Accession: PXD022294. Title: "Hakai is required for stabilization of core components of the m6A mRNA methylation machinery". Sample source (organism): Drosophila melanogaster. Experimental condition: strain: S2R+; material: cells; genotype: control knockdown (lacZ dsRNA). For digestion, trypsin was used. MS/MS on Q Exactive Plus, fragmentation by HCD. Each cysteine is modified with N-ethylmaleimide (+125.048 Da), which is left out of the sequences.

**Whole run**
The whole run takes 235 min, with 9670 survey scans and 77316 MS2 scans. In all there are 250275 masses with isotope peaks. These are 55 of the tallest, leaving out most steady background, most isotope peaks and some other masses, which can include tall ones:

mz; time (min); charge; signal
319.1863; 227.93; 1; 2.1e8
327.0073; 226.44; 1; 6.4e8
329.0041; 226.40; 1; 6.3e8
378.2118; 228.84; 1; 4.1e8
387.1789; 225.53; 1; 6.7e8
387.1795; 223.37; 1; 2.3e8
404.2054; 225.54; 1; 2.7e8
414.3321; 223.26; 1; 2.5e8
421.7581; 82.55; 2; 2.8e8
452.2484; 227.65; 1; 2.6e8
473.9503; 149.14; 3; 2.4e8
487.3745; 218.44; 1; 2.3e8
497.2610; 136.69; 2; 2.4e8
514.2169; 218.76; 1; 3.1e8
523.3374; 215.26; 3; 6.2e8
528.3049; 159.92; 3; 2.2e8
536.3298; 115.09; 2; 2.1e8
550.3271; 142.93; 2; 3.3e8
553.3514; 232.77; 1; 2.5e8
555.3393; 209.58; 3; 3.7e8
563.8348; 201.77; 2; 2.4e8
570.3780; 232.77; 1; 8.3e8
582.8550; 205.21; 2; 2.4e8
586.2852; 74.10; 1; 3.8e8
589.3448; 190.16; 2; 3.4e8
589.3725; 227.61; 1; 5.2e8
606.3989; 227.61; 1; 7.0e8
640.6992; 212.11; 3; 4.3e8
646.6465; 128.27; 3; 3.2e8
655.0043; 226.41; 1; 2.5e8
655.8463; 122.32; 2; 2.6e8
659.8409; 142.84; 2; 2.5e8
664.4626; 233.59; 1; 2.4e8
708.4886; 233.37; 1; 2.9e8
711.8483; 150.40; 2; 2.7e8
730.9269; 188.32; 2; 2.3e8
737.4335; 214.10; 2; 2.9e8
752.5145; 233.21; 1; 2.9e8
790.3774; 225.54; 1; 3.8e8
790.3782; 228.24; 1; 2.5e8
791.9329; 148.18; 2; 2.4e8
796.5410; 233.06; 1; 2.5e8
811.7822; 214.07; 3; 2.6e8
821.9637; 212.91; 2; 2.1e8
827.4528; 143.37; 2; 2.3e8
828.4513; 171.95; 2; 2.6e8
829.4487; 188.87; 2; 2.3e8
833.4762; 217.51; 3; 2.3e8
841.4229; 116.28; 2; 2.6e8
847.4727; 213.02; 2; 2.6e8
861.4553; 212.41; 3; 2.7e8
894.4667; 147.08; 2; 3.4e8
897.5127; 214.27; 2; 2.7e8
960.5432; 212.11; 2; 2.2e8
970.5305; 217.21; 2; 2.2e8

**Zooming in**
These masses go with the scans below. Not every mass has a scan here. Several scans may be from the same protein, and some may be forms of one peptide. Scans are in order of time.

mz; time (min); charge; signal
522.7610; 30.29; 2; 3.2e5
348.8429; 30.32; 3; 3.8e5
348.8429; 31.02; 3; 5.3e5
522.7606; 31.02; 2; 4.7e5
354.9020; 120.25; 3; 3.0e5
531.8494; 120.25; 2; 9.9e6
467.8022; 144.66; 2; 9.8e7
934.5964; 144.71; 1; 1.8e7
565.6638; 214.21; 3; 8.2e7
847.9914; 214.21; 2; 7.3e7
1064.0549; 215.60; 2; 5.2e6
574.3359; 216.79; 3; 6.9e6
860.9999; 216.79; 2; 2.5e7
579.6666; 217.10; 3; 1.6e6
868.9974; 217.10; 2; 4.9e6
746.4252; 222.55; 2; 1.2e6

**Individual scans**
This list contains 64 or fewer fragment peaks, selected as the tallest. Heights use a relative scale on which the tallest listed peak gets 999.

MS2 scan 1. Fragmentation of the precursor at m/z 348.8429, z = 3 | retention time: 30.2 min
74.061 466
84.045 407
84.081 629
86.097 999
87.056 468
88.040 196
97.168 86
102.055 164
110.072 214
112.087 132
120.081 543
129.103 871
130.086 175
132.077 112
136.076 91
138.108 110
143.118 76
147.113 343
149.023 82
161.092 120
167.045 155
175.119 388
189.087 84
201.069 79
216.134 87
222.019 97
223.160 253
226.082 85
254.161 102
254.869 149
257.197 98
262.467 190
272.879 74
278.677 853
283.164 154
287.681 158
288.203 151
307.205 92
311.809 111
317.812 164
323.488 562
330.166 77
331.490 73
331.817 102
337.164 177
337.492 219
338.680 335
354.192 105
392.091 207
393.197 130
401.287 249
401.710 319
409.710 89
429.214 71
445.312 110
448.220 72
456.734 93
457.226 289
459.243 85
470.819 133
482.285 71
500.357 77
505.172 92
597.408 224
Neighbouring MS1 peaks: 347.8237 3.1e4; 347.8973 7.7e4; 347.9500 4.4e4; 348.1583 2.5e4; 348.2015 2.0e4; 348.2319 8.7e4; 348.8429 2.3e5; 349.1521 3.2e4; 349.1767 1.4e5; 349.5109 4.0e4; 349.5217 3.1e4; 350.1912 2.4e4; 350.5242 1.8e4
Fragment assignments:
74.06  y1++
84.05  imm. E-H2O
84.08  imm. K-NH3
86.10  imm. L/I
87.06  a1
102.06  imm. E
129.10  y1-H2O
130.09  y1-NH3
138.11  y2++
147.11  y1
223.16  y4++
226.08  b2-NH3
257.20  y2-H2O
278.68  y5-H2O++
287.68  y5++
393.20  y6-NH3++
401.71  y6++
445.31  y4
456.73  y7-H2O++
457.23  y7-NH3++
Putative IDs:
  NQCEGIKK (0.95)
From: Exportin-1 (emb, Q9TVM2)

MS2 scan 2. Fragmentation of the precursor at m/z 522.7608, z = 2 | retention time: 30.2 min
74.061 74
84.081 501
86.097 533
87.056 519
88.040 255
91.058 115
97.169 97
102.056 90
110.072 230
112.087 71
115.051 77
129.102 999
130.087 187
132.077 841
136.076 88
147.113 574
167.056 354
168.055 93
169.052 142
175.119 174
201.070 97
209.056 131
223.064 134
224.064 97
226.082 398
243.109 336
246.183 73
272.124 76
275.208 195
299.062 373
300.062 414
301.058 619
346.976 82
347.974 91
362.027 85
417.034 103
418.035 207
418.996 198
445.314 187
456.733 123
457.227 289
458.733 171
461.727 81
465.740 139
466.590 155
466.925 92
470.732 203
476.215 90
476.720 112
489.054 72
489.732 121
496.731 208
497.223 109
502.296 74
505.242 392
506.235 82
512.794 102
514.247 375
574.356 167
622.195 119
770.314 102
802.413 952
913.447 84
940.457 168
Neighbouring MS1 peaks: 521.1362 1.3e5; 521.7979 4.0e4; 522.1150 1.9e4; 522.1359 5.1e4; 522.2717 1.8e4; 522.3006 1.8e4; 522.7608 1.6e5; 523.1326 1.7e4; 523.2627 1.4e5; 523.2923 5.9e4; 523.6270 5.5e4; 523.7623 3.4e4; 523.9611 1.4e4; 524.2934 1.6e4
Fragment assignments:
84.08  imm. K-NH3
86.10  imm. L/I
87.06  a1
102.06  imm. E
129.10  y1-H2O
130.09  y1-NH3
147.11  y1
226.08  b2-NH3
243.11  b2
275.21  y2
445.31  y4
456.73  y7-H2O++
457.23  y7-NH3++
465.74  y7++
514.25  p-NH3++
574.36  y5
770.31  b6
802.41  y6
913.45  y7-NH3
Putative IDs:
  NQCEGIKK (0.99)
From: Exportin-1 (emb, Q9TVM2)

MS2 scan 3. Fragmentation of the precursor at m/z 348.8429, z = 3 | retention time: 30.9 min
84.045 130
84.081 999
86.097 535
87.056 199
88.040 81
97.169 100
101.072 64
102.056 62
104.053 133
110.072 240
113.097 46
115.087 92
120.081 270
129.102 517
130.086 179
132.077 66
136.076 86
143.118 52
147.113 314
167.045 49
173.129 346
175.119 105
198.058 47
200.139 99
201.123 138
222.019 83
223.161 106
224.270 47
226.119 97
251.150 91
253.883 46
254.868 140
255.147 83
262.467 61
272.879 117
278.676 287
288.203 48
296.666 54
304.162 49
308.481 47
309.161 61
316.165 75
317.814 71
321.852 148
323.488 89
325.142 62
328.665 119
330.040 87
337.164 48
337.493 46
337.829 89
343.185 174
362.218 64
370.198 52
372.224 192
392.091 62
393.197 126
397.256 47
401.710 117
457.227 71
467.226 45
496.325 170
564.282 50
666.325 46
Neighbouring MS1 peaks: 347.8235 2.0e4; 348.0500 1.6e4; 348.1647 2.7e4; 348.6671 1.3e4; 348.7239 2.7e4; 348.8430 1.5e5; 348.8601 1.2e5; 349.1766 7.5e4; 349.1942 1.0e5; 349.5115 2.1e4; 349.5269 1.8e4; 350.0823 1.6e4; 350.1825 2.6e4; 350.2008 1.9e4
Same precursor as scan 1. The peaks in common include that scan's y1, y4++ and y6++.
Fragment assignments:
84.05  imm. E-H2O
84.08  imm. K-NH3
86.10  imm. L/I
87.06  a1
101.07  imm. Q
102.06  imm. E
129.10  y1-H2O
130.09  y1-NH3
147.11  y1
223.16  y4++
278.68  y5-H2O++
393.20  y6-NH3++
401.71  y6++
457.23  y7-NH3++
Putative IDs:
  NQCEGIKK (0.90)
From: Exportin-1 (emb, Q9TVM2)

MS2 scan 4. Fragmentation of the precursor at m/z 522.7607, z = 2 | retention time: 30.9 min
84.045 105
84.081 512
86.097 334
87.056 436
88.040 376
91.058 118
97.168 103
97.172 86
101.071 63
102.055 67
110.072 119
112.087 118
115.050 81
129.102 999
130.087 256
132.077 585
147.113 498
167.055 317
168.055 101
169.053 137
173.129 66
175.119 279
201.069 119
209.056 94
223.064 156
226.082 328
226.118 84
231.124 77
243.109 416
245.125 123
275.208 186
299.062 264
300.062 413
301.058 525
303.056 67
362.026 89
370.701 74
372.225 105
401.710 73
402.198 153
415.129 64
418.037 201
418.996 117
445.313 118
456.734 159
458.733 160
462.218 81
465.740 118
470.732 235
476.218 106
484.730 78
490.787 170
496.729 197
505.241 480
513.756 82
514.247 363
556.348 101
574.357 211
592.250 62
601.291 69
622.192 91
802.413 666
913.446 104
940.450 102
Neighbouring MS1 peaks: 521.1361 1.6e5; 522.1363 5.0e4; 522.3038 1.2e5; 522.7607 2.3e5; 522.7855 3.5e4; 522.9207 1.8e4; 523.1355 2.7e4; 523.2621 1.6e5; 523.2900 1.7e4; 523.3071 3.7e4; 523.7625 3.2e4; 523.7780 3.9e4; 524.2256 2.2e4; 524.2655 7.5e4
Same neutral mass as scan 1, in a different charge state. The peaks in common include scan 1's y1, y4 and y6++.
Fragment assignments:
84.05  imm. E-H2O
84.08  imm. K-NH3
86.10  imm. L/I
87.06  a1
101.07  imm. Q
102.06  imm. E
129.10  y1-H2O
130.09  y1-NH3
147.11  y1
226.08  b2-NH3
243.11  b2
275.21  y2
401.71  y6++
415.13  internal CEG
445.31  y4
456.73  y7-H2O++
465.74  y7++
513.76  p-H2O++
514.25  p-NH3++
556.35  y5-H2O
574.36  y5
802.41  y6
913.45  y7-NH3
Putative IDs:
  NQCEGIKK (0.99)
From: Exportin-1 (emb, Q9TVM2)

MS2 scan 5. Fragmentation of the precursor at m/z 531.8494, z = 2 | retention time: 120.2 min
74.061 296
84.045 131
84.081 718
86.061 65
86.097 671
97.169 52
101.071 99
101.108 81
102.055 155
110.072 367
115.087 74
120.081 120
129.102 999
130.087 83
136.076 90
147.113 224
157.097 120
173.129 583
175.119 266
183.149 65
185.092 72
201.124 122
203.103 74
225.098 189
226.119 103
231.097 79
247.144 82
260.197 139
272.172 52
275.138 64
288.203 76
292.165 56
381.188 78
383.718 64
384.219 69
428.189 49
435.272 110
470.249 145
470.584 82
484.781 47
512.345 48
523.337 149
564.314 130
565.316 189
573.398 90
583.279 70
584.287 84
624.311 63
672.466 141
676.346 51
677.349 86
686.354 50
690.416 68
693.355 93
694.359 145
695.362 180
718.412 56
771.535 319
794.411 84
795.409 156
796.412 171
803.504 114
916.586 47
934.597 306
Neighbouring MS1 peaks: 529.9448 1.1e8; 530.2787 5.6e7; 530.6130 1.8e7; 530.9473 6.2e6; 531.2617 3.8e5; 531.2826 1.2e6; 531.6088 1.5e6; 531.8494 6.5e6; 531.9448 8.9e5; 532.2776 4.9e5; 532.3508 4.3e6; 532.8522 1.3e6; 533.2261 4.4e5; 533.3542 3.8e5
Fragment assignments:
84.08  imm. K-NH3
86.10  imm. L/I
101.11  a1
129.10  y1-H2O
130.09  y1-NH3
136.08  imm. Y
147.11  y1
260.20  y2
275.14  b2-NH3
292.17  b2
523.34  p-NH3++
573.40  y5
672.47  y6
690.42  b6
771.54  y7
803.50  b7
916.59  b8
934.60  y8
Putative IDs:
  KYVVSLIIK (0.99)
From: Exportin-1 (emb, Q9TVM2)

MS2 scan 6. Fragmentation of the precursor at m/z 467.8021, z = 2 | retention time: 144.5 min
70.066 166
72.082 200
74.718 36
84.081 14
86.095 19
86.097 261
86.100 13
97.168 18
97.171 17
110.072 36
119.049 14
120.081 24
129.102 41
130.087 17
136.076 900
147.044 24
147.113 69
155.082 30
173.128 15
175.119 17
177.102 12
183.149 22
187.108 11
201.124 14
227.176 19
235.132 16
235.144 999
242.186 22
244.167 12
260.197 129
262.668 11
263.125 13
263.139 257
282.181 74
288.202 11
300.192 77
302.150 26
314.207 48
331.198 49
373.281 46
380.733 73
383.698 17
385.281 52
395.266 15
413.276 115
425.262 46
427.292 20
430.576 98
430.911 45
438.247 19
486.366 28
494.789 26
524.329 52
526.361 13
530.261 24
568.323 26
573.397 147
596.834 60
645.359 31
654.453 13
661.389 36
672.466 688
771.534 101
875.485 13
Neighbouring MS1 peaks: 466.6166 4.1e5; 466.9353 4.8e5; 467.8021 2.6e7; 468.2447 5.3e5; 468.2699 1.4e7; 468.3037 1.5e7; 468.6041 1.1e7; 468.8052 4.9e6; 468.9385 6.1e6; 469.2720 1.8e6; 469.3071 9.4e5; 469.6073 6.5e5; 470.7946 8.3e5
Compared with scan 5, the neutral mass is about 128.09 Da lighter. Recurring here: scan 5's y1, y2, y5, y6 and y7.
Fragment assignments:
72.08  imm. V
84.08  imm. K-NH3
86.10  imm. L/I
129.10  y1-H2O
130.09  y1-NH3
136.08  imm. Y
147.11  y1
173.13  internal SL-CO
187.11  internal VS
201.12  internal SL
227.18  internal LI
235.14  a2
242.19  y2-H2O
260.20  y2
263.14  b2
282.18  internal VSL-H2O
300.19  internal VSL
314.21  internal SLI
373.28  y3
413.28  internal VSLI
427.29  internal SLII
486.37  y4
573.40  y5
654.45  y6-H2O
672.47  y6
771.53  y7
Putative IDs:
  YVVSLIIK (0.99)
From: Exportin-1 (emb, Q9TVM2)
Probable second peptide in the scan: LPGFIDVHVHLR, charge 3, m/z 468.27; its peaks: y1 175.12, y2 288.20, y3 425.26, y4 524.33, y5 661.39, y7 875.49

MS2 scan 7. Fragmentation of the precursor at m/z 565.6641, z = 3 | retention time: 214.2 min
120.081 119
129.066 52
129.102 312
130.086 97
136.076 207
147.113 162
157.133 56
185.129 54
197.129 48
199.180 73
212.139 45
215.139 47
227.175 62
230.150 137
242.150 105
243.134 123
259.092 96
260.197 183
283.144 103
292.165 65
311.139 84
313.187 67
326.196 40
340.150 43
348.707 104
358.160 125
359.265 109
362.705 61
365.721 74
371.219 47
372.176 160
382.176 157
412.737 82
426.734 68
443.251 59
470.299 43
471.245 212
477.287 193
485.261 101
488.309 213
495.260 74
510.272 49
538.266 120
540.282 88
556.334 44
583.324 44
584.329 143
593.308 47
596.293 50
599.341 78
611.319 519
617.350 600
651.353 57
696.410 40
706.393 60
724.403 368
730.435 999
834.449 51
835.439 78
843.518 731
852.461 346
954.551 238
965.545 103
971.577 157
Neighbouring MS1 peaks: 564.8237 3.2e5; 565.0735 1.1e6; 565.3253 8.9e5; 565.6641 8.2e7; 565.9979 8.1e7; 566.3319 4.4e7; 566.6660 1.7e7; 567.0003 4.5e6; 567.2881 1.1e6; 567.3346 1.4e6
Fragment assignments:
120.08  imm. F
129.10  y1-H2O
130.09  y1-NH3
136.08  imm. Y
147.11  y1
157.13  internal AL-CO
185.13  internal AL
199.18  internal IL-CO
212.14  b2-H2O
215.14  internal LE-CO
227.18  internal IL
230.15  b2
242.15  internal LQ
243.13  internal LE
259.09  internal EE
260.20  y2
283.14  internal FY-CO
311.14  internal FY
313.19  internal ALQ
340.15  internal EEV-H2O
358.16  internal EEV
359.27  y3
362.71  b6++
365.72  y6++
372.18  internal LEE
382.18  internal FYA
426.73  b7++
470.30  y4-H2O
471.25  internal LEEV
477.29  y8-H2O++
485.26  internal ILEE
488.31  y4
495.26  internal FYAL
510.27  internal KFYA
540.28  b4
583.32  a5
593.31  b5-H2O
599.34  y5-H2O
611.32  b5
617.35  y5
696.41  a6
706.39  b6-H2O
724.40  b6
730.44  y6
834.45  b7-H2O
835.44  b7-NH3
843.52  y7
852.46  b7
954.55  y8-NH3
965.55  b8
971.58  y8
Putative IDs:
  TKFYALQILEEVIK (0.99)
From: Exportin-1 (emb, Q9TVM2)

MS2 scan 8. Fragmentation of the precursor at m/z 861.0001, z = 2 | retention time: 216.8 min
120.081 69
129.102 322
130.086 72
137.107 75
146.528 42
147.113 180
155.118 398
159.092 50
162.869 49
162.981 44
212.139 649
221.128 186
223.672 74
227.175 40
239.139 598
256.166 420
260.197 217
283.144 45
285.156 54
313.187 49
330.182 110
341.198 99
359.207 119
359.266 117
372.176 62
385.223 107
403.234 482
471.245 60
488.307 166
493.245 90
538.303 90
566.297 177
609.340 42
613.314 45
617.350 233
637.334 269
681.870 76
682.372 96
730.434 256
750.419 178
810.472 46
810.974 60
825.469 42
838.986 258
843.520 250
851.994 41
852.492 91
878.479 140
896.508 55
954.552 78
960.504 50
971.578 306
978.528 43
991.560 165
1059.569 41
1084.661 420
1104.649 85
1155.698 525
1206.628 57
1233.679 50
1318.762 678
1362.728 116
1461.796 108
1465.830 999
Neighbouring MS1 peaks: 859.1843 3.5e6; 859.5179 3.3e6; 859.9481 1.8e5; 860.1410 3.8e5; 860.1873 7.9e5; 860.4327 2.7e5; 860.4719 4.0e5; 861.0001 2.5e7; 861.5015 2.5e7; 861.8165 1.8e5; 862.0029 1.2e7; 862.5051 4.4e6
Against scan 7, this peptide measures about 26.02 Da heavier. The peaks in common include scan 7's y1, y2, y3, y4, y5, y6, y7 and y8. Moved by the same mass: scan 7's b2 to 256.17, b4 to 566.30, b5 to 637.33, b6 to 750.42, b7 to 878.48.
Fragment assignments:
120.08  imm. F
129.10  y1-H2O
130.09  y1-NH3
147.11  y1
227.18  internal IL
239.14  b2-NH3
256.17  b2
260.20  y2
313.19  internal ALQ
359.27  y3
372.18  internal LEE
385.22  b3-H2O
403.23  b3
471.25  internal LEEV
488.31  y4
538.30  a4
566.30  b4
609.34  a5
617.35  y5
637.33  b5
681.87  b11++
682.37  b11++ M+1
730.43  y6
750.42  b6
843.52  y7
851.99  p-H2O++
852.49  p-NH3++
878.48  b7
954.55  y8-NH3
971.58  y8
991.56  b8
1084.66  y9
1104.65  b9
1155.70  y10
1233.68  b10
1318.76  y11
1362.73  b11
1461.80  b12
1465.83  y12
Putative IDs:
  [Delta:H(2)C(2)]-TKFYALQILEEVIK (0.75)
From: Exportin-1 (emb, Q9TVM2), if the peptide is right

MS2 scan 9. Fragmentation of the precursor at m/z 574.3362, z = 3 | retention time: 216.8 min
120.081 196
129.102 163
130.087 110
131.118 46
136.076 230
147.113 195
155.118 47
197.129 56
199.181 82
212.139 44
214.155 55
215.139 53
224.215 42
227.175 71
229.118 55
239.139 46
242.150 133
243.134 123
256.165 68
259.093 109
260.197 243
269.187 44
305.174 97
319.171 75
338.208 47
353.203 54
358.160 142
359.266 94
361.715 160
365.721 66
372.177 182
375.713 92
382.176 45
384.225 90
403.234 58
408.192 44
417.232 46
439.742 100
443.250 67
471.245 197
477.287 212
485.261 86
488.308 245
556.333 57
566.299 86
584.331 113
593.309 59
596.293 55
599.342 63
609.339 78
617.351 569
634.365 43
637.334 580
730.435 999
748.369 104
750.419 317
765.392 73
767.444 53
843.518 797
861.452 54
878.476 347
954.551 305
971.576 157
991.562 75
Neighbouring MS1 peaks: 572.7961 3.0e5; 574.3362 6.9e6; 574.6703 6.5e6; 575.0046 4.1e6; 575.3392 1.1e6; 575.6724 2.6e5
Against scan 7, the neutral mass is about 26.02 Da heavier. Recurring here: scan 7's y2, y3, y4, y5, y6, y6++, y7 and y8. Moved by the same mass, divided by the ion's charge: scan 7's b2 to 256.17, b4 to 566.30, b5 to 637.33, b6 to 750.42, b6++ to 375.71.
Fragment assignments:
120.08  imm. F
129.10  y1-H2O
130.09  y1-NH3
136.08  imm. Y
147.11  y1
199.18  internal IL-CO
214.16  internal LQ-CO
215.14  internal LE-CO
227.18  internal IL
229.12  internal EV
239.14  b2-NH3
242.15  internal LQ
243.13  internal LE
256.17  b2
259.09  internal EE
260.20  y2
319.17  b5++
358.16  internal EEV
359.27  y3
365.72  y6++
372.18  internal LEE
375.71  b6++
382.18  internal FYA
403.23  b3
439.74  b7++
471.25  internal LEEV
477.29  y8-H2O++
485.26  internal ILEE
488.31  y4
566.30  b4
599.34  y5-H2O
609.34  a5
617.35  y5
637.33  b5
730.44  y6
750.42  b6
843.52  y7
861.45  b7-NH3
878.48  b7
954.55  y8-NH3
971.58  y8
991.56  b8
Putative IDs:
  [Delta:H(2)C(2)]-TKFYALQILEEVIK (0.80)
From: Exportin-1 (emb, Q9TVM2), if the peptide is right

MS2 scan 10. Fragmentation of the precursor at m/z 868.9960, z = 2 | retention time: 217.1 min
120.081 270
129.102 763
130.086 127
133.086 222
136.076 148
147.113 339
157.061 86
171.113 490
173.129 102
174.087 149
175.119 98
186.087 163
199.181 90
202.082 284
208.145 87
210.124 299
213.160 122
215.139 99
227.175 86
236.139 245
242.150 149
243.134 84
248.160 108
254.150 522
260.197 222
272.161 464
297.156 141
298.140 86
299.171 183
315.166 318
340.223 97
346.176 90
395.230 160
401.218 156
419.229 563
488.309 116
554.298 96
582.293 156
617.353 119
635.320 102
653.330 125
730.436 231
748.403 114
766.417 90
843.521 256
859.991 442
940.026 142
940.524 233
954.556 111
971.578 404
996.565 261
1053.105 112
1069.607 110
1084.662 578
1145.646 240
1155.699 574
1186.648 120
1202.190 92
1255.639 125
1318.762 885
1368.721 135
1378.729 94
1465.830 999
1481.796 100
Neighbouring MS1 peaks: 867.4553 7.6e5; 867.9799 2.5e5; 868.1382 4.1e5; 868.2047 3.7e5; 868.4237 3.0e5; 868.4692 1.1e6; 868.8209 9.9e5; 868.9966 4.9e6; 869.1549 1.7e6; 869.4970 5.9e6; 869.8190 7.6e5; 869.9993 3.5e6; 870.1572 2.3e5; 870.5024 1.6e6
Compared with scan 7, this peptide measures about 42.01 Da heavier. The peaks in common include scan 7's y1, y2, y4, y5, y6, y7 and y8. Moved by the same mass: scan 7's b2 to 272.16, b4 to 582.29, b5 to 653.33, b6 to 766.42.
Fragment assignments:
120.08  imm. F
129.10  y1-H2O
130.09  y1-NH3
136.08  imm. Y
147.11  y1
199.18  internal IL-CO
213.16  internal VI
215.14  internal LE-CO
227.18  internal IL
242.15  internal LQ
243.13  internal LE
254.15  b2-H2O
260.20  y2
272.16  b2
401.22  b3-H2O
419.23  b3
488.31  y4
554.30  a4
582.29  b4
617.35  y5
635.32  b5-H2O
653.33  b5
730.44  y6
748.40  b6-H2O
766.42  b6
843.52  y7
859.99  p-H2O++
954.56  y8-NH3
971.58  y8
1084.66  y9
1155.70  y10
1318.76  y11
1378.73  b11
1465.83  y12
Putative IDs:
  [Acetyl]-TKFYALQILEEVIK (0.90)
From: Exportin-1 (emb, Q9TVM2)

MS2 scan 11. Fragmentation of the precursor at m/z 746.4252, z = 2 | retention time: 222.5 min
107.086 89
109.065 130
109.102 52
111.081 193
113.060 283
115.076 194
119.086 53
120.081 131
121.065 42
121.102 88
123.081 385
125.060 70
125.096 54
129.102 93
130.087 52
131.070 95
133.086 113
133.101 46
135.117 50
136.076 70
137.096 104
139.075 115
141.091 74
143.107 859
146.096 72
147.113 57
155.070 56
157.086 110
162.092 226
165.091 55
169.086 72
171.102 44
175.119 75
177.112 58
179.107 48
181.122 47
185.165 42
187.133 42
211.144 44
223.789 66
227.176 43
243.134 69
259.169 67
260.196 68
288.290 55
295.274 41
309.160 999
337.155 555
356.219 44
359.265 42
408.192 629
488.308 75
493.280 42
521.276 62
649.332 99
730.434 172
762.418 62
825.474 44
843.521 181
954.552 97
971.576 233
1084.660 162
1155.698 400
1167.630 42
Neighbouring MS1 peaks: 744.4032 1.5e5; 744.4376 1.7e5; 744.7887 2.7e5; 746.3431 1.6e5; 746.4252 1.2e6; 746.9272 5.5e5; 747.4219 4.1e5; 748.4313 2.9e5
Against scan 7, the neutral mass is about 203.13 Da lighter. Recurring here: scan 7's y1, y2, y3, y4, y6, y7 and y8. Moved by the same mass: that scan's b4 to 337.16 (b2 here), b5 to 408.19 (b3 here), b6 to 521.28 (b4 here), b7 to 649.33 (b5 here), b8 to 762.42 (b6 here).
Fragment assignments:
120.08  imm. F
129.10  y1-H2O
130.09  y1-NH3
136.08  imm. Y
146.10  a1
147.11  y1
227.18  internal IL
243.13  internal LE
260.20  y2
309.16  a2
337.16  b2
356.22  internal ILE
359.27  y3
408.19  b3
488.31  y4
493.28  a4
521.28  b4
649.33  b5
730.43  y6
762.42  b6
843.52  y7
954.55  y8-NH3
971.58  y8
1084.66  y9
1155.70  y10
Putative IDs:
  [Delta:H(2)C(2)]-FYALQILEEVIK (0.80)
From: Exportin-1 (emb, Q9TVM2), if the peptide is right

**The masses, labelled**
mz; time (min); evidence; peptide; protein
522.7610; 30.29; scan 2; NQCEGIKK; emb
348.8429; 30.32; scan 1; NQCEGIKK; emb
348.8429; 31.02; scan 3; NQCEGIKK; emb
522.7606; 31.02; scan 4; NQCEGIKK; emb
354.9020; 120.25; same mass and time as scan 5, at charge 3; KYVVSLIIK; emb
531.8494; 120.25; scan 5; KYVVSLIIK; emb
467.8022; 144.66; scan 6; YVVSLIIK; emb
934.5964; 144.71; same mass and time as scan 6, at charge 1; YVVSLIIK; emb
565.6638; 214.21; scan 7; TKFYALQILEEVIK; emb
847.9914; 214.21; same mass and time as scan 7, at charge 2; TKFYALQILEEVIK; emb
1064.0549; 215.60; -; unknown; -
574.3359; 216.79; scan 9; [Delta:H(2)C(2)]-TKFYALQILEEVIK (uncertain); emb, if the peptide is right
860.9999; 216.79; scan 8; [Delta:H(2)C(2)]-TKFYALQILEEVIK (uncertain); emb, if the peptide is right
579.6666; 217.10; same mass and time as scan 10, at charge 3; [Acetyl]-TKFYALQILEEVIK; emb
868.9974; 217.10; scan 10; [Acetyl]-TKFYALQILEEVIK; emb
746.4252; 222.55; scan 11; [Delta:H(2)C(2)]-FYALQILEEVIK (uncertain); emb, if the peptide is right

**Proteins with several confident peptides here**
- Scans 1, 2, 3, 4, 5, 6, 7 and 10: 4 peptides of Exportin-1 (emb, Q9TVM2). These scans cover residues 72-85 and 94-109 of its 1063 residues. Scans 8, 9 and 11 may belong here too.